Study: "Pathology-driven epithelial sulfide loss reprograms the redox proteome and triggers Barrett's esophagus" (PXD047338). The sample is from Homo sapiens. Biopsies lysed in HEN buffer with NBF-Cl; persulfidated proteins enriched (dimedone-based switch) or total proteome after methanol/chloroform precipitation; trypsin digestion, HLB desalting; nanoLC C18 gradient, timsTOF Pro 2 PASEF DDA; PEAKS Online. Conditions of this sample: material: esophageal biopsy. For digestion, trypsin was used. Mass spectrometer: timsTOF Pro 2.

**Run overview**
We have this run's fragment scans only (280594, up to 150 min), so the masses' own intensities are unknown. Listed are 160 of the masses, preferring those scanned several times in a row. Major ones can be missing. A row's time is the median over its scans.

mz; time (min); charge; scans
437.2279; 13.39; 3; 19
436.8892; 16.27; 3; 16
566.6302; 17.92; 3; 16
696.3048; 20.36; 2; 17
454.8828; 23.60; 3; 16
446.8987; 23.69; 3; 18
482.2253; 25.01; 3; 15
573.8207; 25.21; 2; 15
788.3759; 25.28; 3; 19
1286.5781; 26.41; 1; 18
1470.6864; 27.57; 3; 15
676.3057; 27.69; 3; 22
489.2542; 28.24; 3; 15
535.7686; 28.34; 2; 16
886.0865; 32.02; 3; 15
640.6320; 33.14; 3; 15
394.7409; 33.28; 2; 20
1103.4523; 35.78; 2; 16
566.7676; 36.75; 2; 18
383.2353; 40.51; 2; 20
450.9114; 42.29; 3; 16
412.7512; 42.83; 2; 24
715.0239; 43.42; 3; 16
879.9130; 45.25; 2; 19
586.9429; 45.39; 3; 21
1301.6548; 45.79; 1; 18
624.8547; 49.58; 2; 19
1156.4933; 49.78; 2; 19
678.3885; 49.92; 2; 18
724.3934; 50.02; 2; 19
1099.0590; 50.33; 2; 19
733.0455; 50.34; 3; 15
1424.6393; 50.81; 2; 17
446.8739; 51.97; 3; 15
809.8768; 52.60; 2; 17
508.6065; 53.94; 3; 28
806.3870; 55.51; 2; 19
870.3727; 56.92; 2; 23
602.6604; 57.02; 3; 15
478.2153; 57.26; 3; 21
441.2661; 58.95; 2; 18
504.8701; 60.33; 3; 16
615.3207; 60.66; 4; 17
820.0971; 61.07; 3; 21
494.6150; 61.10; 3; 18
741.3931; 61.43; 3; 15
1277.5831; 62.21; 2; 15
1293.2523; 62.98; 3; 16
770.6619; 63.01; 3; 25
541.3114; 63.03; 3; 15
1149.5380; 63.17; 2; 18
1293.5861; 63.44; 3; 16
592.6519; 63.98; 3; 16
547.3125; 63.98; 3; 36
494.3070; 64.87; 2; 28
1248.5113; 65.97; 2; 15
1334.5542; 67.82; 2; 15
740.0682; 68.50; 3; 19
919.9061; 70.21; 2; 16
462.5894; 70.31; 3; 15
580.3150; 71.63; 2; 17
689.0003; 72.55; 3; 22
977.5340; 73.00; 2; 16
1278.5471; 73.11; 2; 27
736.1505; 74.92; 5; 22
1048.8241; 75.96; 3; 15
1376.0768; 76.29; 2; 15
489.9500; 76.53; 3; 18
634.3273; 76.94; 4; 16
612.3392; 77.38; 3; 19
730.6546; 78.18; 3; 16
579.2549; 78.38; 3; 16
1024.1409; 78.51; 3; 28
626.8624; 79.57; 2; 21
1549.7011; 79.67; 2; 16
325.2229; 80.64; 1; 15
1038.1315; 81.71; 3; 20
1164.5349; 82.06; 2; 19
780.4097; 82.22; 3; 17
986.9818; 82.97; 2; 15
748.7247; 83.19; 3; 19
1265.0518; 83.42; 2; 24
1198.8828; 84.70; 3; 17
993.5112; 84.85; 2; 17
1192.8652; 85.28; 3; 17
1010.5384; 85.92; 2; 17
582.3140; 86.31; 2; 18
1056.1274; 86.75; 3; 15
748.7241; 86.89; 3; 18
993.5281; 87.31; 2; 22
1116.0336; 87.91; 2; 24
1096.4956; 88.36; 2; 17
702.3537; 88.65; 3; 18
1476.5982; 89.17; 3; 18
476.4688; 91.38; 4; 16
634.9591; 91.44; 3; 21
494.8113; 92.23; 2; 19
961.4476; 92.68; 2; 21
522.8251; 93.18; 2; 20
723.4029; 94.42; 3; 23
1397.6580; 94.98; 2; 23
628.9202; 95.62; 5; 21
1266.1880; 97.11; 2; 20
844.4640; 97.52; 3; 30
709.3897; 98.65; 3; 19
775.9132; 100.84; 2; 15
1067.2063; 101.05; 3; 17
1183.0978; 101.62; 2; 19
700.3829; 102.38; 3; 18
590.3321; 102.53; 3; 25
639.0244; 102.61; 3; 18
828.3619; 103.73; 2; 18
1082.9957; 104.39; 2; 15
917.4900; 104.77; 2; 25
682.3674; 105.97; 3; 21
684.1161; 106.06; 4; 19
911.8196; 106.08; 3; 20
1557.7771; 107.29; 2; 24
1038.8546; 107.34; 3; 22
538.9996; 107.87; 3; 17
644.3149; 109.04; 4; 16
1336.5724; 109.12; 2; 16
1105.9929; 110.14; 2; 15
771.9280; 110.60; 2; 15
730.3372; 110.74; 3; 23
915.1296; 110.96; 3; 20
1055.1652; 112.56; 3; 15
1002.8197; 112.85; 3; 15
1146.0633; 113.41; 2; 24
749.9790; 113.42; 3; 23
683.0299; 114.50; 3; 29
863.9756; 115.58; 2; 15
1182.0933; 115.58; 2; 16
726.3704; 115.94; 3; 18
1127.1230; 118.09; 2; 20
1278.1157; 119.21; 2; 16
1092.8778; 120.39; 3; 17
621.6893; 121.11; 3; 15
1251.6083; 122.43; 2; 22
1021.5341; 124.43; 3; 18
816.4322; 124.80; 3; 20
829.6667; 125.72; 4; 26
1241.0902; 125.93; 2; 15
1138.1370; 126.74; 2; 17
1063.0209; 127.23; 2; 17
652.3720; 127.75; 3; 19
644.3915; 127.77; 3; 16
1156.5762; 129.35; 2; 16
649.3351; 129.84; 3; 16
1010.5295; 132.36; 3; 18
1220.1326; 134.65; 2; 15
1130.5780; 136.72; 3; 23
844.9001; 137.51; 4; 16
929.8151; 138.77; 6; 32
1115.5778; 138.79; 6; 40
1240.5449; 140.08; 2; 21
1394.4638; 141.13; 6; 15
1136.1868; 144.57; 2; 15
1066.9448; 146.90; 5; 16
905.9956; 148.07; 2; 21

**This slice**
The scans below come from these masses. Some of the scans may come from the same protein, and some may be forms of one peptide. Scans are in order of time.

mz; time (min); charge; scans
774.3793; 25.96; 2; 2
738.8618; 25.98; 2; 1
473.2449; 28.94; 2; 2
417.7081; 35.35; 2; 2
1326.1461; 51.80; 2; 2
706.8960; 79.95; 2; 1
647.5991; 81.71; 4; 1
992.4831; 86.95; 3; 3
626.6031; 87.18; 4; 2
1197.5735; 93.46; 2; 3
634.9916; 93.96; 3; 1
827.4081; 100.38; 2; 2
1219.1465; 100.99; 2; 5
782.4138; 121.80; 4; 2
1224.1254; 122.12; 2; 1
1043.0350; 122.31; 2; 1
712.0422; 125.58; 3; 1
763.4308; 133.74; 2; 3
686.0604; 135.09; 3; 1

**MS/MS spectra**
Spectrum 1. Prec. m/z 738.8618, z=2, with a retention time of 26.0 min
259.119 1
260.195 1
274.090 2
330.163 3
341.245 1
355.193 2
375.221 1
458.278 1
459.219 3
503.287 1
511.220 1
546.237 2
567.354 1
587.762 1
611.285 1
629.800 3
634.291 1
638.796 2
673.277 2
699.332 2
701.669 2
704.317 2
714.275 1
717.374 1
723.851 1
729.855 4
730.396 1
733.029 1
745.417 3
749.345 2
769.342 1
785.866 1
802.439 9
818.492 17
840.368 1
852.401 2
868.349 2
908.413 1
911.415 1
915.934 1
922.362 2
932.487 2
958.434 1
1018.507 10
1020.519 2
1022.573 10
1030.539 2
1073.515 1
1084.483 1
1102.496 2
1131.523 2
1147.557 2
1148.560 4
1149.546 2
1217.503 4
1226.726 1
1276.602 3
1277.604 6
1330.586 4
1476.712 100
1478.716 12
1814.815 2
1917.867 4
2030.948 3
Putative peptide: SLEESEGNKQDLK
Estimated confidence: 99%
Next best: none found
Peak annotations:
259.119 1 unknown
260.195 1 y2
274.090 2 unknown
330.163 3 b3
341.245 1 unknown
355.193 2 unknown
375.221 1 y3
458.278 1 unknown
459.219 3 unknown
503.287 1 y4
511.220 1 unknown
546.237 2 b5
567.354 1 unknown
587.762 1 unknown
611.285 1 unknown
629.800 3 y11-H2O^2
634.291 1 unknown
638.796 2 y11^2
673.277 2 unknown
699.332 2 unknown
701.669 2 unknown
704.317 2 unknown
714.275 1 unknown
717.374 1 unknown
723.851 1 unknown
729.855 4 precursor-H2O^2
730.396 1 unknown
733.029 1 unknown
745.417 3 y6
749.345 2 unknown
769.342 1 unknown
785.866 1 unknown
802.439 9 y7
818.492 17 unknown
840.368 1 unknown
852.401 2 unknown
868.349 2 unknown
908.413 1 unknown
911.415 1 unknown
915.934 1 unknown
922.362 2 unknown
932.487 2 unknown
958.434 1 unknown
1018.507 10 y9
1020.519 2 unknown
1022.573 10 unknown
1030.539 2 unknown
1073.515 1 unknown
1084.483 1 b10-H2O
1102.496 2 b10
1131.523 2 unknown
1147.557 2 y10
1148.560 4 unknown
1149.546 2 unknown
1217.503 4 b11
1226.726 1 unknown
1276.602 3 y11
1277.604 6 unknown
1330.586 4 b12
1476.712 100 precursor
1478.716 12 unknown
1814.815 2 unknown
1917.867 4 unknown
2030.948 3 unknown

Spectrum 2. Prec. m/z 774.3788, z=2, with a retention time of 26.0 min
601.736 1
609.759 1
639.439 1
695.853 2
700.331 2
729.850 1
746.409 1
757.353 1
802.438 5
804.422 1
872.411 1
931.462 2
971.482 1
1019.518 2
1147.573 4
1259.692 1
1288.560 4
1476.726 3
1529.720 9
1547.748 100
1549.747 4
Against scan 1, the neutral mass is about 71.03 Da heavier. The peaks in common include that scan's y7 and y10. Shifted by that mass: that scan's b11 to 1288.560 (b12 here).
Putative peptide: ASLEESEGNKQDLK
Estimated confidence: 85%
Next best: none found
Peak annotations:
601.736 1 unknown
609.759 1 unknown
639.439 1 unknown
695.853 2 unknown
700.331 2 unknown
729.850 1 y13-H2O^2
746.409 1 unknown
757.353 1 unknown
802.438 5 y7
804.422 1 unknown
872.411 1 unknown
931.462 2 unknown
971.482 1 unknown
1019.518 2 unknown
1147.573 4 y10
1259.692 1 unknown
1288.560 4 b12
1476.726 3 y13
1529.720 9 unknown
1547.748 100 precursor
1549.747 4 unknown

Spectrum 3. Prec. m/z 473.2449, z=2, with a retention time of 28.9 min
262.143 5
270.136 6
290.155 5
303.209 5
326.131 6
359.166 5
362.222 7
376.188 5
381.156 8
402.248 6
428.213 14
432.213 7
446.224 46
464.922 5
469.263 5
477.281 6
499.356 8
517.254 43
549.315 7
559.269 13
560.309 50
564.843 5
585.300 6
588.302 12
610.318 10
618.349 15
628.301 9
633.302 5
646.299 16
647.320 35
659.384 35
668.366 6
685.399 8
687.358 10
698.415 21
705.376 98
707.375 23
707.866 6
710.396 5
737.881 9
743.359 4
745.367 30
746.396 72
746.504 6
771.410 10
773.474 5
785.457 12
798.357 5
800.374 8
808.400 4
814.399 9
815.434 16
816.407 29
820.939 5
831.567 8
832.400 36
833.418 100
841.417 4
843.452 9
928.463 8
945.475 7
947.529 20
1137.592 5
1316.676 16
Putative peptide: LSVEAPDSK
Estimated confidence: 99%
Next best: none found
Peak annotations:
262.143 5 unknown
270.136 6 unknown
290.155 5 unknown
303.209 5 unknown
326.131 6 unknown
359.166 5 unknown
362.222 7 unknown
376.188 5 unknown
381.156 8 unknown
402.248 6 unknown
428.213 14 y4-H2O
432.213 7 unknown
446.224 46 y4
464.922 5 unknown
469.263 5 unknown
477.281 6 unknown
499.356 8 unknown
517.254 43 y5
549.315 7 unknown
559.269 13 unknown
560.309 50 unknown
564.843 5 unknown
585.300 6 unknown
588.302 12 unknown
610.318 10 unknown
618.349 15 unknown
628.301 9 unknown
633.302 5 unknown
646.299 16 y6
647.320 35 unknown
659.384 35 unknown
668.366 6 unknown
685.399 8 unknown
687.358 10 unknown
698.415 21 unknown
705.376 98 unknown
707.375 23 unknown
707.866 6 unknown
710.396 5 unknown
737.881 9 unknown
743.359 4 unknown
745.367 30 y7
746.396 72 unknown
746.504 6 unknown
771.410 10 unknown
773.474 5 unknown
785.457 12 unknown
798.357 5 unknown
800.374 8 unknown
808.400 4 unknown
814.399 9 y8-H2O
815.434 16 unknown
816.407 29 unknown
820.939 5 unknown
831.567 8 unknown
832.400 36 y8
833.418 100 unknown
841.417 4 unknown
843.452 9 unknown
928.463 8 unknown
945.475 7 precursor
947.529 20 unknown
1137.592 5 unknown
1316.676 16 unknown

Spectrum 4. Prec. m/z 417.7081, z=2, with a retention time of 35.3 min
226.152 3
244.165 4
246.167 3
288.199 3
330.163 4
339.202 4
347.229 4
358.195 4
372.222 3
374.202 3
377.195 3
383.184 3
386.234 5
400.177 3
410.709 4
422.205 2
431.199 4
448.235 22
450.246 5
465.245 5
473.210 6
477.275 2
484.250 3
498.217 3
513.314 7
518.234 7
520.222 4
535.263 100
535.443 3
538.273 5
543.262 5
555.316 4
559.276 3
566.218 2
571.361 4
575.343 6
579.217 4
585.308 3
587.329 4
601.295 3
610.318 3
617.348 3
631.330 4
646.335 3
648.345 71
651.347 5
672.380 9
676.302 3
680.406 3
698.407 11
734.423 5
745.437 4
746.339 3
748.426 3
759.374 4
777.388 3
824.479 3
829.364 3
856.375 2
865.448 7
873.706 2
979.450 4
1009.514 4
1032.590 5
Putative peptide: GELSWSR
Estimated confidence: 95%
Next best: none found
Peak annotations:
226.152 3 unknown
244.165 4 unknown
246.167 3 unknown
288.199 3 unknown
330.163 4 int(ELS)
339.202 4 unknown
347.229 4 unknown
358.195 4 unknown
372.222 3 unknown
374.202 3 unknown
377.195 3 unknown
383.184 3 unknown
386.234 5 unknown
400.177 3 unknown
410.709 4 unknown
422.205 2 unknown
431.199 4 y3-NH3
448.235 22 y3
450.246 5 unknown
465.245 5 unknown
473.210 6 unknown
477.275 2 unknown
484.250 3 unknown
498.217 3 unknown
513.314 7 unknown
518.234 7 y4-NH3
520.222 4 unknown
535.263 100 y4
535.443 3 unknown
538.273 5 unknown
543.262 5 unknown
555.316 4 unknown
559.276 3 unknown
566.218 2 unknown
571.361 4 unknown
575.343 6 unknown
579.217 4 unknown
585.308 3 unknown
587.329 4 unknown
601.295 3 unknown
610.318 3 unknown
617.348 3 unknown
631.330 4 y5-NH3
646.335 3 unknown
648.345 71 y5
651.347 5 unknown
672.380 9 unknown
676.302 3 unknown
680.406 3 unknown
698.407 11 unknown
734.423 5 unknown
745.437 4 unknown
746.339 3 unknown
748.426 3 unknown
759.374 4 y6-H2O
777.388 3 y6
824.479 3 unknown
829.364 3 unknown
856.375 2 unknown
865.448 7 unknown
873.706 2 unknown
979.450 4 unknown
1009.514 4 unknown
1032.590 5 unknown

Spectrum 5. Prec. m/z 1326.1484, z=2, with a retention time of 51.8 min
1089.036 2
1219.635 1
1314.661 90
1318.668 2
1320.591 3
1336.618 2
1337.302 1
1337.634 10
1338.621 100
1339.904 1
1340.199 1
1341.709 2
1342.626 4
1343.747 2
Putative peptide: no reliable match

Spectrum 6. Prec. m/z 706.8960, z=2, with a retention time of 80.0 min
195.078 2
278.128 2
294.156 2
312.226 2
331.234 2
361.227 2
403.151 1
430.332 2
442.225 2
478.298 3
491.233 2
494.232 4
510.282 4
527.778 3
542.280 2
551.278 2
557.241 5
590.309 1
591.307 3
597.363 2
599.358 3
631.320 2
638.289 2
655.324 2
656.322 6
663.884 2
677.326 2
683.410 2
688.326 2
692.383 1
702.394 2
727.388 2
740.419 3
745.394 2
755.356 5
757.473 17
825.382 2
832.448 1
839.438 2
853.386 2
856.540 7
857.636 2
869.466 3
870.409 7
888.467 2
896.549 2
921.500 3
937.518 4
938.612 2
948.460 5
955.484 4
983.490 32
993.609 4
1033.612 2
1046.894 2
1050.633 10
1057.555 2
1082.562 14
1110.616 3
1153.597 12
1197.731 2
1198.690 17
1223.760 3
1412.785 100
Putative peptide: SQFGHVVDIVALK
Estimated confidence: 99%
Next best: none found
Peak annotations:
195.078 2 unknown
278.128 2 unknown
294.156 2 int(GHV)
312.226 2 unknown
331.234 2 y3
361.227 2 unknown
403.151 1 unknown
430.332 2 unknown
442.225 2 unknown
478.298 3 unknown
491.233 2 unknown
494.232 4 unknown
510.282 4 unknown
527.778 3 unknown
542.280 2 unknown
551.278 2 unknown
557.241 5 b5
590.309 1 unknown
591.307 3 unknown
597.363 2 unknown
599.358 3 y11^2
631.320 2 unknown
638.289 2 unknown
655.324 2 unknown
656.322 6 b6
663.884 2 unknown
677.326 2 unknown
683.410 2 unknown
688.326 2 unknown
692.383 1 unknown
702.394 2 unknown
727.388 2 unknown
740.419 3 unknown
745.394 2 unknown
755.356 5 unknown
757.473 17 y7
825.382 2 unknown
832.448 1 unknown
839.438 2 unknown
853.386 2 b8-NH3
856.540 7 y8
857.636 2 unknown
869.466 3 unknown
870.409 7 b8
888.467 2 unknown
896.549 2 unknown
921.500 3 unknown
937.518 4 unknown
938.612 2 unknown
948.460 5 unknown
955.484 4 unknown
983.490 32 b9
993.609 4 y9
1033.612 2 y10-NH3
1046.894 2 unknown
1050.633 10 y10
1057.555 2 unknown
1082.562 14 b10
1110.616 3 unknown
1153.597 12 b11
1197.731 2 unknown
1198.690 17 unknown
1223.760 3 unknown
1412.785 100 precursor

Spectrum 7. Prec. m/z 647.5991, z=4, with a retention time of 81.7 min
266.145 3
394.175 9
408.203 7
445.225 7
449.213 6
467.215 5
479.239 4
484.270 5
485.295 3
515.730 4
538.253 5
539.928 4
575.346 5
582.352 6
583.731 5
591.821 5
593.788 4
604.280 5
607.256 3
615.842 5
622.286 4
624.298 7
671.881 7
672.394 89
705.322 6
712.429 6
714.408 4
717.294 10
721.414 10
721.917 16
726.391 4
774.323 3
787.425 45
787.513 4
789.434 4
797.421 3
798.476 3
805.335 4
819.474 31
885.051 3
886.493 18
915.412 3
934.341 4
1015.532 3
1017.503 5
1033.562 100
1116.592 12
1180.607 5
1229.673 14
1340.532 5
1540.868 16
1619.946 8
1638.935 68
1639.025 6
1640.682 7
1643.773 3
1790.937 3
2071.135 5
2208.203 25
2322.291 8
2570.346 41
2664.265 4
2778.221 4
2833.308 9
Putative peptide: QHNSGPNSKPVVSFIAGLTAPPGRR
Estimated confidence: 90%
Next best: none found
Peak annotations:
266.145 3 unknown
394.175 9 unknown
408.203 7 unknown
445.225 7 unknown
449.213 6 unknown
467.215 5 b9-NH3^2
479.239 4 unknown
484.270 5 unknown
485.295 3 y4
515.730 4 b10-NH3^2
538.253 5 unknown
539.928 4 unknown
575.346 5 unknown
582.352 6 y5
583.731 5 unknown
591.821 5 unknown
593.788 4 unknown
604.280 5 unknown
607.256 3 unknown
615.842 5 unknown
622.286 4 unknown
624.298 7 unknown
671.881 7 y13^2
672.394 89 unknown
705.322 6 unknown
712.429 6 unknown
714.408 4 unknown
717.294 10 b7-H2O
721.414 10 y14^2
721.917 16 y14^2 M+1
726.391 4 unknown
774.323 3 unknown
787.425 45 unknown
787.513 4 unknown
789.434 4 unknown
797.421 3 unknown
798.476 3 unknown
805.335 4 b8-NH3
819.474 31 y16^2
885.051 3 unknown
886.493 18 unknown
915.412 3 unknown
934.341 4 unknown
1015.532 3 unknown
1017.503 5 unknown
1033.562 100 unknown
1116.592 12 unknown
1180.607 5 unknown
1229.673 14 unknown
1340.532 5 unknown
1540.868 16 y15
1619.946 8 y16-H2O
1638.935 68 unknown
1639.025 6 unknown
1640.682 7 unknown
1643.773 3 unknown
1790.937 3 unknown
2071.135 5 unknown
2208.203 25 y22
2322.291 8 y23
2570.346 41 unknown
2664.265 4 unknown
2778.221 4 unknown
2833.308 9 unknown
Likely interfering peptide: IM[+15.9949]FVDPSLTVR, charge 2, m/z 647.34; its peaks: y5 575.346, b5 622.286, y7 787.425, y8 886.493, y9 1033.562

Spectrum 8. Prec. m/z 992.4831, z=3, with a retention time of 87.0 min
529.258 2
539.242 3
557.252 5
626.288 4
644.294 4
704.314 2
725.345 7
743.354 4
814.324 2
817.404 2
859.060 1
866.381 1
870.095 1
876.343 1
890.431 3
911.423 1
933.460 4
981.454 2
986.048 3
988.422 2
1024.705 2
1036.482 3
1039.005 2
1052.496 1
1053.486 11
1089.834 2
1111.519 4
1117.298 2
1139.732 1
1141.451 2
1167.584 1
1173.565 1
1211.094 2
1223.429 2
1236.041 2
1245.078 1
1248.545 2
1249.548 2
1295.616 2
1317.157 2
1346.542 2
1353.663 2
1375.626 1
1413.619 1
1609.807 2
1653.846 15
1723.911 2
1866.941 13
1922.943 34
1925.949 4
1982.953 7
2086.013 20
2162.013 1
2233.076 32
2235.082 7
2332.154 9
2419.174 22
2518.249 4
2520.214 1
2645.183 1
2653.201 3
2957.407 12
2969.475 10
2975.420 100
Putative peptide: EAAADVSVFYGPDPPTITVSSDRDAAPAR
Estimated confidence: 90%
Next best: none found
Peak annotations:
529.258 2 a6
539.242 3 b6-H2O
557.252 5 b6
626.288 4 unknown
644.294 4 b7
704.314 2 unknown
725.345 7 b8-H2O
743.354 4 b8
814.324 2 unknown
817.404 2 unknown
859.060 1 unknown
866.381 1 unknown
870.095 1 unknown
876.343 1 unknown
890.431 3 b9
911.423 1 unknown
933.460 4 y18^2
981.454 2 unknown
986.048 3 unknown
988.422 2 unknown
1024.705 2 unknown
1036.482 3 unknown
1039.005 2 unknown
1052.496 1 unknown
1053.486 11 b10
1089.834 2 unknown
1111.519 4 unknown
1117.298 2 unknown
1139.732 1 unknown
1141.451 2 unknown
1167.584 1 unknown
1173.565 1 unknown
1211.094 2 unknown
1223.429 2 unknown
1236.041 2 unknown
1245.078 1 unknown
1248.545 2 unknown
1249.548 2 unknown
1295.616 2 unknown
1317.157 2 y25^2
1346.542 2 unknown
1353.663 2 unknown
1375.626 1 unknown
1413.619 1 unknown
1609.807 2 unknown
1653.846 15 y16
1723.911 2 unknown
1866.941 13 unknown
1922.943 34 y19
1925.949 4 unknown
1982.953 7 unknown
2086.013 20 y20
2162.013 1 unknown
2233.076 32 y21
2235.082 7 unknown
2332.154 9 y22
2419.174 22 y23
2518.249 4 y24
2520.214 1 unknown
2645.183 1 unknown
2653.201 3 unknown
2957.407 12 unknown
2969.475 10 unknown
2975.420 100 precursor

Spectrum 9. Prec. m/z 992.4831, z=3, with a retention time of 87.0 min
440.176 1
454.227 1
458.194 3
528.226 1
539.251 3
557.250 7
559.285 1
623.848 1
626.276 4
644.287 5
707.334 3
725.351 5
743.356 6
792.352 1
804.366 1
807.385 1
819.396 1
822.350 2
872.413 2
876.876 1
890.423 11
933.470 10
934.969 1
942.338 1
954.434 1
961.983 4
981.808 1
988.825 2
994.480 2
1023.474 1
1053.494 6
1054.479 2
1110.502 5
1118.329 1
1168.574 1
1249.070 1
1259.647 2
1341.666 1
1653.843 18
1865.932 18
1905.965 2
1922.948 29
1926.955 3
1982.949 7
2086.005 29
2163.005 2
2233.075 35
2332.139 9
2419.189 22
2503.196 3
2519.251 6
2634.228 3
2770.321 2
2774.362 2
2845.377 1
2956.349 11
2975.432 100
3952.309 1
Same precursor as scan 8 and at about the same time. Shared peaks include scan 8's b10, y16, y18^2, y19, y20, y21, y22 and y23.
Putative peptide: EAAADVSVFYGPDPPTITVSSDRDAAPAR
Estimated confidence: 90%
Next best: none found
Peak annotations:
440.176 1 b5-H2O
454.227 1 unknown
458.194 3 b5
528.226 1 unknown
539.251 3 b6-H2O
557.250 7 b6
559.285 1 unknown
623.848 1 unknown
626.276 4 b7-H2O
644.287 5 b7
707.334 3 unknown
725.351 5 b8-H2O
743.356 6 b8
792.352 1 unknown
804.366 1 unknown
807.385 1 unknown
819.396 1 unknown
822.350 2 unknown
872.413 2 b9-H2O
876.876 1 unknown
890.423 11 b9
933.470 10 y18^2
934.969 1 unknown
942.338 1 unknown
954.434 1 unknown
961.983 4 y19^2
981.808 1 unknown
988.825 2 unknown
994.480 2 unknown
1023.474 1 unknown
1053.494 6 b10
1054.479 2 unknown
1110.502 5 b11
1118.329 1 unknown
1168.574 1 unknown
1249.070 1 unknown
1259.647 2 y24^2
1341.666 1 y13-NH3
1653.843 18 y16
1865.932 18 y18
1905.965 2 y19-NH3
1922.948 29 y19
1926.955 3 unknown
1982.949 7 unknown
2086.005 29 y20
2163.005 2 unknown
2233.075 35 y21
2332.139 9 y22
2419.189 22 y23
2503.196 3 unknown
2519.251 6 unknown
2634.228 3 unknown
2770.321 2 unknown
2774.362 2 unknown
2845.377 1 unknown
2956.349 11 unknown
2975.432 100 precursor
3952.309 1 unknown

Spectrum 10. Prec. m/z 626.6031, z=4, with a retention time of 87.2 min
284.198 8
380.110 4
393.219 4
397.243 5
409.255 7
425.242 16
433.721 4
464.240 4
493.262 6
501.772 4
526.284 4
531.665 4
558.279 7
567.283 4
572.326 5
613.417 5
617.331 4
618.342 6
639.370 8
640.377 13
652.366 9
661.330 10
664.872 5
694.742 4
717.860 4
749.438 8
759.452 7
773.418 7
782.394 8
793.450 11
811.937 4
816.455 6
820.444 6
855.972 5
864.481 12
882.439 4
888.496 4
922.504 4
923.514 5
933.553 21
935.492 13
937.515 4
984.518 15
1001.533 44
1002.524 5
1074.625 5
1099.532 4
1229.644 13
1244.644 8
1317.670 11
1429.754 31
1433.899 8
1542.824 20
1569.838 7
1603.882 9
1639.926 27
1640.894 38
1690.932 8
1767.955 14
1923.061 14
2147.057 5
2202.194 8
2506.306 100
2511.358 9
Putative peptide: VLAAGGLGPGAPLISLDPAHRDHLR
Estimated confidence: 90%
Next best: none found
Peak annotations:
284.198 8 b3
380.110 4 unknown
393.219 4 unknown
397.243 5 unknown
409.255 7 unknown
425.242 16 unknown
433.721 4 unknown
464.240 4 unknown
493.262 6 unknown
501.772 4 unknown
526.284 4 unknown
531.665 4 unknown
558.279 7 unknown
567.283 4 unknown
572.326 5 unknown
613.417 5 unknown
617.331 4 unknown
618.342 6 unknown
639.370 8 b8
640.377 13 unknown
652.366 9 unknown
661.330 10 unknown
664.872 5 unknown
694.742 4 unknown
717.860 4 unknown
749.438 8 unknown
759.452 7 unknown
773.418 7 unknown
782.394 8 unknown
793.450 11 b10
811.937 4 y14-NH3^2
816.455 6 unknown
820.444 6 y14^2
855.972 5 y15^2
864.481 12 b11
882.439 4 unknown
888.496 4 unknown
922.504 4 unknown
923.514 5 unknown
933.553 21 unknown
935.492 13 unknown
937.515 4 unknown
984.518 15 y8-NH3
1001.533 44 y8
1002.524 5 unknown
1074.625 5 b13
1099.532 4 y9-NH3
1229.644 13 y10
1244.644 8 unknown
1317.670 11 unknown
1429.754 31 y12
1433.899 8 unknown
1542.824 20 y13
1569.838 7 unknown
1603.882 9 unknown
1639.926 27 y14
1640.894 38 unknown
1690.932 8 unknown
1767.955 14 y16
1923.061 14 unknown
2147.057 5 unknown
2202.194 8 y22-H2O
2506.306 100 unknown
2511.358 9 unknown

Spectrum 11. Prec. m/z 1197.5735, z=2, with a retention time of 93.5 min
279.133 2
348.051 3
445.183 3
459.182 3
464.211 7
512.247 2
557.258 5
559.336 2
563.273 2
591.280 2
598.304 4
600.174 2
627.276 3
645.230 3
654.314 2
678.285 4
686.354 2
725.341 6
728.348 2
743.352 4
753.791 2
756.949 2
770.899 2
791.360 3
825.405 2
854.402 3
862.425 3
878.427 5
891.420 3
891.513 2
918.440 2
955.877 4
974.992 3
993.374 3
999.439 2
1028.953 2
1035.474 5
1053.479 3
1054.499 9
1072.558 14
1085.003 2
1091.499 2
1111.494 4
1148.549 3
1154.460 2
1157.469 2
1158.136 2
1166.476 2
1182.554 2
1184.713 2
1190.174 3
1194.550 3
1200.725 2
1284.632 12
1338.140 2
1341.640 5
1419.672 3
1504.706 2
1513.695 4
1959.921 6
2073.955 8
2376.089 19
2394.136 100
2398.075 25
Against scan 8, this peptide measures about 581.30 Da lighter. Shared peaks include that scan's b6, b8 and b10. Shifted by that mass: scan 8's y16 to 1072.558 (y10 here), y19 to 1341.640 (y13 here), y20 to 1504.706 (y14 here).
Putative peptide: EAAADVSVFYGPDPPTITVSSDR
Estimated confidence: 90%
Next best: none found
Peak annotations:
279.133 2 unknown
348.051 3 unknown
445.183 3 unknown
459.182 3 unknown
464.211 7 y4
512.247 2 unknown
557.258 5 b6
559.336 2 unknown
563.273 2 y5
591.280 2 unknown
598.304 4 unknown
600.174 2 unknown
627.276 3 unknown
645.230 3 unknown
654.314 2 unknown
678.285 4 unknown
686.354 2 unknown
725.341 6 b8-H2O
728.348 2 unknown
743.352 4 b8
753.791 2 unknown
756.949 2 unknown
770.899 2 unknown
791.360 3 unknown
825.405 2 unknown
854.402 3 unknown
862.425 3 unknown
878.427 5 unknown
891.420 3 unknown
891.513 2 unknown
918.440 2 unknown
955.877 4 unknown
974.992 3 unknown
993.374 3 unknown
999.439 2 unknown
1028.953 2 unknown
1035.474 5 b10-H2O
1053.479 3 b10
1054.499 9 unknown
1072.558 14 y10
1085.003 2 unknown
1091.499 2 unknown
1111.494 4 unknown
1148.549 3 unknown
1154.460 2 unknown
1157.469 2 unknown
1158.136 2 unknown
1166.476 2 unknown
1182.554 2 unknown
1184.713 2 unknown
1190.174 3 unknown
1194.550 3 unknown
1200.725 2 unknown
1284.632 12 y12
1338.140 2 unknown
1341.640 5 y13
1419.672 3 unknown
1504.706 2 y14
1513.695 4 unknown
1959.921 6 unknown
2073.955 8 unknown
2376.089 19 unknown
2394.136 100 precursor
2398.075 25 unknown

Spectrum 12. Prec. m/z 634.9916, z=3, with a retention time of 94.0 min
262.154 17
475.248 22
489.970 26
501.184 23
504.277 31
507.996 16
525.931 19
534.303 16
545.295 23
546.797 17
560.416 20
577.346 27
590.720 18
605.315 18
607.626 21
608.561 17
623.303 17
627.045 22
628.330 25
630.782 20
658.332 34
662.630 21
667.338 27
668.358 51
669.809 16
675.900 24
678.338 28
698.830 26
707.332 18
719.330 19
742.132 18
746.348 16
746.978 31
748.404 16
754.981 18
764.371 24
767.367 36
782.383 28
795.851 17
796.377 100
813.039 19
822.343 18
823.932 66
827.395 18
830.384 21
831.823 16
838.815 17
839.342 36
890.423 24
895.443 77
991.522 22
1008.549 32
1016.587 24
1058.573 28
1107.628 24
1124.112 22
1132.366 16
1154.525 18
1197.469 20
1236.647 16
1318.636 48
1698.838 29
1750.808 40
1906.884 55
Putative peptide: EKPPGASVELVEYLESR
Estimated confidence: 90%
Next best: none found
Peak annotations:
262.154 17 y2
475.248 22 unknown
489.970 26 unknown
501.184 23 unknown
504.277 31 y4
507.996 16 unknown
525.931 19 unknown
534.303 16 unknown
545.295 23 b11-H2O^2
546.797 17 unknown
560.416 20 unknown
577.346 27 unknown
590.720 18 unknown
605.315 18 unknown
607.626 21 unknown
608.561 17 unknown
623.303 17 unknown
627.045 22 unknown
628.330 25 unknown
630.782 20 unknown
658.332 34 unknown
662.630 21 unknown
667.338 27 b7
668.358 51 unknown
669.809 16 unknown
675.900 24 unknown
678.338 28 unknown
698.830 26 unknown
707.332 18 unknown
719.330 19 unknown
742.132 18 unknown
746.348 16 unknown
746.978 31 unknown
748.404 16 b8-H2O
754.981 18 unknown
764.371 24 unknown
767.367 36 unknown
782.383 28 unknown
795.851 17 unknown
796.377 100 y6
813.039 19 unknown
822.343 18 unknown
823.932 66 unknown
827.395 18 unknown
830.384 21 unknown
831.823 16 unknown
838.815 17 unknown
839.342 36 unknown
890.423 24 unknown
895.443 77 b9
991.522 22 b10-NH3
1008.549 32 b10
1016.587 24 unknown
1058.573 28 unknown
1107.628 24 unknown
1124.112 22 unknown
1132.366 16 unknown
1154.525 18 unknown
1197.469 20 unknown
1236.647 16 b12
1318.636 48 unknown
1698.838 29 unknown
1750.808 40 unknown
1906.884 55 unknown

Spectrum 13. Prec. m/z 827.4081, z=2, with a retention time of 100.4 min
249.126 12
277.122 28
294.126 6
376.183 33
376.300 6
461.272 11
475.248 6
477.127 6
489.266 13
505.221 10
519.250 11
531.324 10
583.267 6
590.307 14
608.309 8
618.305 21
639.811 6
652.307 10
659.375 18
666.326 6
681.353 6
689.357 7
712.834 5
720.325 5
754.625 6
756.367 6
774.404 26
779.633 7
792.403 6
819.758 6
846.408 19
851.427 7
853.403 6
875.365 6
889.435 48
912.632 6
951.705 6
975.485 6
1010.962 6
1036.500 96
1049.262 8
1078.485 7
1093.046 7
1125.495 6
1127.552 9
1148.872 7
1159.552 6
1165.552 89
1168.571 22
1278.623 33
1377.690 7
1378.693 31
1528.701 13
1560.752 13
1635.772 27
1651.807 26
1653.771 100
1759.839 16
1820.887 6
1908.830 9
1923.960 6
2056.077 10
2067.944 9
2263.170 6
Putative peptide: FEVIEFDDGAGSVLR
Estimated confidence: 99%
Next best: none found
Peak annotations:
249.126 12 a2
277.122 28 b2
294.126 6 unknown
376.183 33 b3
376.300 6 unknown
461.272 11 a4
475.248 6 unknown
477.127 6 unknown
489.266 13 b4
505.221 10 unknown
519.250 11 unknown
531.324 10 y5
583.267 6 y11^2
590.307 14 unknown
608.309 8 unknown
618.305 21 b5
639.811 6 y12^2
652.307 10 unknown
659.375 18 y7
666.326 6 unknown
681.353 6 unknown
689.357 7 y13^2
712.834 5 unknown
720.325 5 unknown
754.625 6 unknown
756.367 6 unknown
774.404 26 y8
779.633 7 unknown
792.403 6 unknown
819.758 6 unknown
846.408 19 unknown
851.427 7 unknown
853.403 6 unknown
875.365 6 unknown
889.435 48 y9
912.632 6 unknown
951.705 6 unknown
975.485 6 unknown
1010.962 6 unknown
1036.500 96 y10
1049.262 8 unknown
1078.485 7 unknown
1093.046 7 unknown
1125.495 6 unknown
1127.552 9 unknown
1148.872 7 unknown
1159.552 6 unknown
1165.552 89 y11
1168.571 22 unknown
1278.623 33 y12
1377.690 7 y13
1378.693 31 unknown
1528.701 13 unknown
1560.752 13 unknown
1635.772 27 unknown
1651.807 26 unknown
1653.771 100 unknown
1759.839 16 unknown
1820.887 6 unknown
1908.830 9 unknown
1923.960 6 unknown
2056.077 10 unknown
2067.944 9 unknown
2263.170 6 unknown

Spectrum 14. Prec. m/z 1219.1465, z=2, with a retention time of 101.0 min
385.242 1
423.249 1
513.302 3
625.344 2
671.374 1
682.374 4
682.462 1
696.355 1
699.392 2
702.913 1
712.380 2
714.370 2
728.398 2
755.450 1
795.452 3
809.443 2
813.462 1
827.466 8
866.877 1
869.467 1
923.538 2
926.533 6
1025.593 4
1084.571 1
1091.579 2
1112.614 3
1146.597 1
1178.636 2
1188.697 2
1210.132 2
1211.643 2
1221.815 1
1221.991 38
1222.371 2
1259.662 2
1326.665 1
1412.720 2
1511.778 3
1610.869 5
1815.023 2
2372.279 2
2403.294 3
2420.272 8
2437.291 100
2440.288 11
Putative peptide: ISALQSAGVVVSM[+15.9949]SPAQLGTTIYK
Estimated confidence: 99%
Next best: none found
Peak annotations:
385.242 1 b4
423.249 1 unknown
513.302 3 b5
625.344 2 y5
671.374 1 b7
682.374 4 y6
682.462 1 unknown
696.355 1 unknown
699.392 2 unknown
702.913 1 unknown
712.380 2 unknown
714.370 2 unknown
728.398 2 b8
755.450 1 unknown
795.452 3 y7
809.443 2 b9-H2O
813.462 1 unknown
827.466 8 b9
866.877 1 unknown
869.467 1 unknown
923.538 2 y8
926.533 6 b10
1025.593 4 b11
1084.571 1 unknown
1091.579 2 unknown
1112.614 3 b12
1146.597 1 unknown
1178.636 2 y11
1188.697 2 unknown
1210.132 2 precursor-H2O^2
1211.643 2 unknown
1221.815 1 unknown
1221.991 38 unknown
1222.371 2 unknown
1259.662 2 b13
1326.665 1 unknown
1412.720 2 y13
1511.778 3 y14
1610.869 5 y15
1815.023 2 unknown
2372.279 2 unknown
2403.294 3 unknown
2420.272 8 unknown
2437.291 100 precursor
2440.288 11 unknown

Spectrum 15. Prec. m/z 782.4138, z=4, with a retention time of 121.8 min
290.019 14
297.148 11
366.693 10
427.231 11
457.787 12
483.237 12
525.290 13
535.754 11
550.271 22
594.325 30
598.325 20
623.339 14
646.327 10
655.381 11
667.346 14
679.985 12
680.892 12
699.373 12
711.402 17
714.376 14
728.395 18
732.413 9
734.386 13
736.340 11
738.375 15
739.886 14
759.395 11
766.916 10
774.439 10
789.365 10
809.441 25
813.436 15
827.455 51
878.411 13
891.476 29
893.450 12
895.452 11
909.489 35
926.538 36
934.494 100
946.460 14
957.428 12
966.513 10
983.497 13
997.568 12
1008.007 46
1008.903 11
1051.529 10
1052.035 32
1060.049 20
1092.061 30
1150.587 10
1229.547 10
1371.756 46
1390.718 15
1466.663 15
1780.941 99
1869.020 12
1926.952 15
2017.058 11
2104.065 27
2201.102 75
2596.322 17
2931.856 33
Compared with scan 14, the neutral mass is about 689.35 Da heavier. Shared peaks include that scan's b8, b9 and b10. Shifted by that mass: scan 14's y14 to 2201.102 (y19 here).
Putative peptide: ISALQSAGVVVSM[+15.9949]SPAQLGTTIYKEFEKR
Estimated confidence: 90%
Next best: none found
Peak annotations:
290.019 14 unknown
297.148 11 unknown
366.693 10 unknown
427.231 11 unknown
457.787 12 unknown
483.237 12 unknown
525.290 13 unknown
535.754 11 unknown
550.271 22 unknown
594.325 30 y15^3
598.325 20 y9-H2O^2
623.339 14 y16^3
646.327 10 unknown
655.381 11 unknown
667.346 14 unknown
679.985 12 unknown
680.892 12 unknown
699.373 12 unknown
711.402 17 unknown
714.376 14 unknown
728.395 18 b8
732.413 9 unknown
734.386 13 y19^3
736.340 11 unknown
738.375 15 unknown
739.886 14 unknown
759.395 11 unknown
766.916 10 unknown
774.439 10 unknown
789.365 10 unknown
809.441 25 b9-H2O
813.436 15 unknown
827.455 51 b9
878.411 13 unknown
891.476 29 unknown
893.450 12 unknown
895.452 11 unknown
909.489 35 b10-NH3
926.538 36 b10
934.494 100 y16^2
946.460 14 unknown
957.428 12 unknown
966.513 10 unknown
983.497 13 unknown
997.568 12 unknown
1008.007 46 y17^2
1008.903 11 unknown
1051.529 10 y18^2
1052.035 32 unknown
1060.049 20 unknown
1092.061 30 y19-H2O^2
1150.587 10 y20^2
1229.547 10 unknown
1371.756 46 unknown
1390.718 15 unknown
1466.663 15 unknown
1780.941 99 y15
1869.020 12 unknown
1926.952 15 unknown
2017.058 11 unknown
2104.065 27 unknown
2201.102 75 y19
2596.322 17 y24-H2O
2931.856 33 unknown

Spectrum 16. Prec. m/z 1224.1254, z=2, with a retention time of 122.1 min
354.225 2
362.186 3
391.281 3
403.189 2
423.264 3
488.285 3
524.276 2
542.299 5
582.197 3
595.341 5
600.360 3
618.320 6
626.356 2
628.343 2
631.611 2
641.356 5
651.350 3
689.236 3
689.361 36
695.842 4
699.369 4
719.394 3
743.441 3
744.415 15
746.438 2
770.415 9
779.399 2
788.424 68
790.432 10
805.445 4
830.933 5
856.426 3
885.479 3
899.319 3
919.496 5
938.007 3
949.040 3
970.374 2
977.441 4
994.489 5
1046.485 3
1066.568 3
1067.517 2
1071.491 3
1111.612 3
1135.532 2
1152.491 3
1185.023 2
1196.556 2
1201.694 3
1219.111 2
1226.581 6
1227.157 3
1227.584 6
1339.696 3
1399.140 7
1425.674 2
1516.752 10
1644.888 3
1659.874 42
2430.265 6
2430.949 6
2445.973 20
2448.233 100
Putative peptide: FVATQAAVPPAEELAFTDSLITR
Estimated confidence: 60%
Next best: none found
Peak annotations:
354.225 2 unknown
362.186 3 unknown
391.281 3 unknown
403.189 2 unknown
423.264 3 unknown
488.285 3 unknown
524.276 2 unknown
542.299 5 unknown
582.197 3 unknown
595.341 5 unknown
600.360 3 unknown
618.320 6 b6
626.356 2 unknown
628.343 2 unknown
631.611 2 unknown
641.356 5 unknown
651.350 3 unknown
689.236 3 unknown
689.361 36 b7
695.842 4 unknown
699.369 4 unknown
719.394 3 unknown
743.441 3 unknown
744.415 15 unknown
746.438 2 unknown
770.415 9 b8-H2O
779.399 2 unknown
788.424 68 b8
790.432 10 unknown
805.445 4 y7
830.933 5 unknown
856.426 3 unknown
885.479 3 b9
899.319 3 unknown
919.496 5 unknown
938.007 3 unknown
949.040 3 unknown
970.374 2 unknown
977.441 4 unknown
994.489 5 unknown
1046.485 3 unknown
1066.568 3 unknown
1067.517 2 unknown
1071.491 3 unknown
1111.612 3 unknown
1135.532 2 unknown
1152.491 3 unknown
1185.023 2 unknown
1196.556 2 unknown
1201.694 3 unknown
1219.111 2 unknown
1226.581 6 unknown
1227.157 3 unknown
1227.584 6 unknown
1339.696 3 unknown
1399.140 7 unknown
1425.674 2 unknown
1516.752 10 unknown
1644.888 3 unknown
1659.874 42 y15
2430.265 6 unknown
2430.949 6 unknown
2445.973 20 unknown
2448.233 100 unknown

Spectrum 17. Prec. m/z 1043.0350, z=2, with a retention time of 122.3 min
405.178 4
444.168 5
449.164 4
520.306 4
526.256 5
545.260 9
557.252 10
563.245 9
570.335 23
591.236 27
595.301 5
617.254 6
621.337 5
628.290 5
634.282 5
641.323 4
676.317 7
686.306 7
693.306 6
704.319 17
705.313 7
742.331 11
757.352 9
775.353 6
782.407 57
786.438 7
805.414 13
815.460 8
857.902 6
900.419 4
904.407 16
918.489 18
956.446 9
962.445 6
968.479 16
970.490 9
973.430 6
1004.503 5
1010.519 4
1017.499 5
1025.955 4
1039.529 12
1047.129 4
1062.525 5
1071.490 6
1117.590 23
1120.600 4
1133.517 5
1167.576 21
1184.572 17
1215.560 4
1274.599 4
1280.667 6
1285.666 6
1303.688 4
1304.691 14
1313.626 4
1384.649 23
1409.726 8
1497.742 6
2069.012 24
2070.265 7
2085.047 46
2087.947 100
Putative peptide: GALISSFEIQAWPDGPALGR
Estimated confidence: 90%
Next best: none found
Peak annotations:
405.178 4 unknown
444.168 5 unknown
449.164 4 unknown
520.306 4 unknown
526.256 5 unknown
545.260 9 unknown
557.252 10 unknown
563.245 9 unknown
570.335 23 y6
591.236 27 unknown
595.301 5 unknown
617.254 6 unknown
621.337 5 unknown
628.290 5 unknown
634.282 5 unknown
641.323 4 unknown
676.317 7 unknown
686.306 7 unknown
693.306 6 unknown
704.319 17 unknown
705.313 7 unknown
742.331 11 unknown
757.352 9 unknown
775.353 6 unknown
782.407 57 y8
786.438 7 unknown
805.414 13 b8
815.460 8 unknown
857.902 6 unknown
900.419 4 unknown
904.407 16 unknown
918.489 18 b9
956.446 9 unknown
962.445 6 unknown
968.479 16 y9
970.490 9 y18-NH3^2
973.430 6 unknown
1004.503 5 unknown
1010.519 4 unknown
1017.499 5 unknown
1025.955 4 unknown
1039.529 12 y10
1047.129 4 unknown
1062.525 5 unknown
1071.490 6 unknown
1117.590 23 b11
1120.600 4 unknown
1133.517 5 unknown
1167.576 21 y11
1184.572 17 unknown
1215.560 4 unknown
1274.599 4 unknown
1280.667 6 y12
1285.666 6 b12-H2O
1303.688 4 b12
1304.691 14 unknown
1313.626 4 unknown
1384.649 23 unknown
1409.726 8 y13
1497.742 6 b14-H2O
2069.012 24 unknown
2070.265 7 unknown
2085.047 46 unknown
2087.947 100 unknown

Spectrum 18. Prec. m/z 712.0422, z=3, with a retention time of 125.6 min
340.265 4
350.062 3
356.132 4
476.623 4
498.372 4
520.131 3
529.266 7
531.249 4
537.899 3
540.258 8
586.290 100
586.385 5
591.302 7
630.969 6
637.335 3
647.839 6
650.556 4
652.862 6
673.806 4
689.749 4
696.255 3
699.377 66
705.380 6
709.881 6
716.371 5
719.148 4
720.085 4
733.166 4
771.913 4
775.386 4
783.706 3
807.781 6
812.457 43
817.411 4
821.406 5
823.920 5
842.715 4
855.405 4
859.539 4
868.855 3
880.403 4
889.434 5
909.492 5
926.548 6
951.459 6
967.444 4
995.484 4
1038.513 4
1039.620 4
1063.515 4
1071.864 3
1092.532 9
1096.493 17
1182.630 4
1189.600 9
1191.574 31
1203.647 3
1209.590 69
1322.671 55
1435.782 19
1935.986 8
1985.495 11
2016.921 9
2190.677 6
Putative peptide: TSTYRDWVSLLILGPQER
Estimated confidence: 90%
Next best: none found
Peak annotations:
340.265 4 unknown
350.062 3 unknown
356.132 4 unknown
476.623 4 unknown
498.372 4 unknown
520.131 3 unknown
529.266 7 y4
531.249 4 unknown
537.899 3 unknown
540.258 8 unknown
586.290 100 y5
586.385 5 unknown
591.302 7 unknown
630.969 6 unknown
637.335 3 unknown
647.839 6 unknown
650.556 4 unknown
652.862 6 unknown
673.806 4 unknown
689.749 4 unknown
696.255 3 unknown
699.377 66 y6
705.380 6 unknown
709.881 6 b12-NH3^2
716.371 5 unknown
719.148 4 unknown
720.085 4 unknown
733.166 4 unknown
771.913 4 unknown
775.386 4 unknown
783.706 3 unknown
807.781 6 unknown
812.457 43 y7
817.411 4 unknown
821.406 5 unknown
823.920 5 unknown
842.715 4 unknown
855.405 4 unknown
859.539 4 unknown
868.855 3 unknown
880.403 4 unknown
889.434 5 unknown
909.492 5 unknown
926.548 6 unknown
951.459 6 unknown
967.444 4 unknown
995.484 4 unknown
1038.513 4 unknown
1039.620 4 unknown
1063.515 4 unknown
1071.864 3 unknown
1092.532 9 unknown
1096.493 17 b9
1182.630 4 unknown
1189.600 9 unknown
1191.574 31 b10-H2O
1203.647 3 unknown
1209.590 69 b10
1322.671 55 b11
1435.782 19 b12
1935.986 8 unknown
1985.495 11 unknown
2016.921 9 unknown
2190.677 6 unknown

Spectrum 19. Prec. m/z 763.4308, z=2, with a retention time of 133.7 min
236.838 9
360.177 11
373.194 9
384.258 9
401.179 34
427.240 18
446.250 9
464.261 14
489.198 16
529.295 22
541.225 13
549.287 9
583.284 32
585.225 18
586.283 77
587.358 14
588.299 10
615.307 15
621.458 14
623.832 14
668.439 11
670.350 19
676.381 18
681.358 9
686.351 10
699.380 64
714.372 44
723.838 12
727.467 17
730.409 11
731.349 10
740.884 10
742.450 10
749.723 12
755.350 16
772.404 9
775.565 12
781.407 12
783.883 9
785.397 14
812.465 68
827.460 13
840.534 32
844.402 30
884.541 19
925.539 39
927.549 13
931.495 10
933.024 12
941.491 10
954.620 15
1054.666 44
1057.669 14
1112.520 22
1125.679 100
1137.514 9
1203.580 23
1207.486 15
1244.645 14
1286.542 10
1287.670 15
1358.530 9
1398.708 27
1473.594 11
Relative to scan 18, the neutral mass is about 608.26 Da lighter. Shared peaks include scan 18's y5, y6 and y7.
Putative peptide: DWVSLLILGPQER
Estimated confidence: 90%
Next best: none found
Peak annotations:
236.838 9 unknown
360.177 11 unknown
373.194 9 a3
384.258 9 unknown
401.179 34 b3
427.240 18 unknown
446.250 9 unknown
464.261 14 unknown
489.198 16 unknown
529.295 22 unknown
541.225 13 unknown
549.287 9 unknown
583.284 32 b5-H2O
585.225 18 unknown
586.283 77 y5
587.358 14 unknown
588.299 10 unknown
615.307 15 unknown
621.458 14 unknown
623.832 14 unknown
668.439 11 unknown
670.350 19 unknown
676.381 18 unknown
681.358 9 y6-H2O
686.351 10 unknown
699.380 64 y6
714.372 44 b6
723.838 12 unknown
727.467 17 unknown
730.409 11 unknown
731.349 10 unknown
740.884 10 unknown
742.450 10 unknown
749.723 12 unknown
755.350 16 unknown
772.404 9 unknown
775.565 12 unknown
781.407 12 unknown
783.883 9 unknown
785.397 14 unknown
812.465 68 y7
827.460 13 b7
840.534 32 unknown
844.402 30 unknown
884.541 19 unknown
925.539 39 y8
927.549 13 unknown
931.495 10 unknown
933.024 12 unknown
941.491 10 unknown
954.620 15 unknown
1054.666 44 unknown
1057.669 14 unknown
1112.520 22 unknown
1125.679 100 y10
1137.514 9 unknown
1203.580 23 unknown
1207.486 15 unknown
1244.645 14 unknown
1286.542 10 unknown
1287.670 15 unknown
1358.530 9 unknown
1398.708 27 unknown
1473.594 11 unknown

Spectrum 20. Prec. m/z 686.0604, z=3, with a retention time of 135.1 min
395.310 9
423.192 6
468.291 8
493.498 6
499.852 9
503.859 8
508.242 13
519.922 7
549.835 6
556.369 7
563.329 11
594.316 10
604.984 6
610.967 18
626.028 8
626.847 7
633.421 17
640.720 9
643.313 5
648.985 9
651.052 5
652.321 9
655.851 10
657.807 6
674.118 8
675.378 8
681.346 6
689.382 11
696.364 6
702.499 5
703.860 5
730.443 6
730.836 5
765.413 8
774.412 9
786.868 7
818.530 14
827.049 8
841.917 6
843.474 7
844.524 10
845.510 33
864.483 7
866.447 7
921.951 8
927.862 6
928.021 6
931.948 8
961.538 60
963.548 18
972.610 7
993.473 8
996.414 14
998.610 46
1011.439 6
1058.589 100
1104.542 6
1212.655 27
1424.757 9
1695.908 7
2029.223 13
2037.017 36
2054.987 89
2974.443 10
Putative peptide: LPLVPIPNPGPPTSLVVW[+3.9949]R
Estimated confidence: 35%
Next best: none found
Peak annotations:
395.310 9 unknown
423.192 6 unknown
468.291 8 unknown
493.498 6 unknown
499.852 9 unknown
503.859 8 unknown
508.242 13 unknown
519.922 7 unknown
549.835 6 unknown
556.369 7 unknown
563.329 11 y4
594.316 10 unknown
604.984 6 unknown
610.967 18 unknown
626.028 8 unknown
626.847 7 unknown
633.421 17 b6
640.720 9 unknown
643.313 5 unknown
648.985 9 unknown
651.052 5 unknown
652.321 9 unknown
655.851 10 unknown
657.807 6 unknown
674.118 8 unknown
675.378 8 unknown
681.346 6 unknown
689.382 11 unknown
696.364 6 unknown
702.499 5 unknown
703.860 5 y13-NH3^2
730.443 6 unknown
730.836 5 unknown
765.413 8 unknown
774.412 9 unknown
786.868 7 unknown
818.530 14 unknown
827.049 8 unknown
841.917 6 unknown
843.474 7 unknown
844.524 10 b8
845.510 33 unknown
864.483 7 y7
866.447 7 unknown
921.951 8 unknown
927.862 6 unknown
928.021 6 unknown
931.948 8 unknown
961.538 60 y8
963.548 18 y18-NH3^2
972.610 7 unknown
993.473 8 unknown
996.414 14 unknown
998.610 46 b10
1011.439 6 unknown
1058.589 100 y9
1104.542 6 unknown
1212.655 27 y11
1424.757 9 unknown
1695.908 7 unknown
2029.223 13 unknown
2037.017 36 unknown
2054.987 89 unknown
2974.443 10 unknown

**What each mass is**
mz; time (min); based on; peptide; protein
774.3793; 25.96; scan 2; ASLEESEGNKQDLK; CKAP4
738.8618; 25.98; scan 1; SLEESEGNKQDLK; CKAP4
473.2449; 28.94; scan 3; LSVEAPDSK; VSIG10L
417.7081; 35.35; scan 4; GELSWSR; VSIG10L
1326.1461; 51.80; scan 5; unknown; -
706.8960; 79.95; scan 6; SQFGHVVDIVALK; SNRPB2
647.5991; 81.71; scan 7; QHNSGPNSKPVVSFIAGLTAPPGRR; SUCLG1
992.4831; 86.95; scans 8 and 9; EAAADVSVFYGPDPPTITVSSDRDAAPAR; VSIG10L
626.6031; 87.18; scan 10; VLAAGGLGPGAPLISLDPAHRDHLR; VSIG10L
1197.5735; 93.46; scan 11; EAAADVSVFYGPDPPTITVSSDR; VSIG10L
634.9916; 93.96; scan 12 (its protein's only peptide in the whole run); EKPPGASVELVEYLESR; USP43 (rests on one peptide)
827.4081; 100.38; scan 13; FEVIEFDDGAGSVLR; PTPRF
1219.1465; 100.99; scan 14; ISALQSAGVVVSM[+15.9949]SPAQLGTTIYK; SUCLG1
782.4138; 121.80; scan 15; ISALQSAGVVVSM[+15.9949]SPAQLGTTIYKEFEKR; SUCLG1
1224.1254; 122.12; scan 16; FVATQAAVPPAEELAFTDSLITR (uncertain); RABGGTA, if the peptide is right
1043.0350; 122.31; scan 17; GALISSFEIQAWPDGPALGR; VSIG10L
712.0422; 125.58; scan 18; TSTYRDWVSLLILGPQER; VSIG10L
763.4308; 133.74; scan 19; DWVSLLILGPQER; VSIG10L
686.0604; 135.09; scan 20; LPLVPIPNPGPPTSLVVW[+3.9949]R (only a guess); VSIG10L, if the peptide is right

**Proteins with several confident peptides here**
- Scans 1 and 2: 2 peptides of Cytoskeleton-associated protein 4 (CKAP4, Q07065). These scans cover residues 274-287 of its 602 residues.
- Scans 3, 4, 8, 9, 10, 11, 17, 18 and 19: 8 peptides of V-set and immunoglobulin domain-containing protein 10-like (VSIG10L, Q86VR7). These scans cover residues 154-162, 232-256, 332-338, 388-416 and 694-731 of its 867 residues. Scan 20 may belong here too.
- Scans 7, 14 and 15: 3 peptides of Succinate--CoA ligase [ADP/GDP-forming] subunit alpha, mitochondrial (SUCLG1, P53597). These scans cover residues 272-296 and 315-343 of its 346 residues.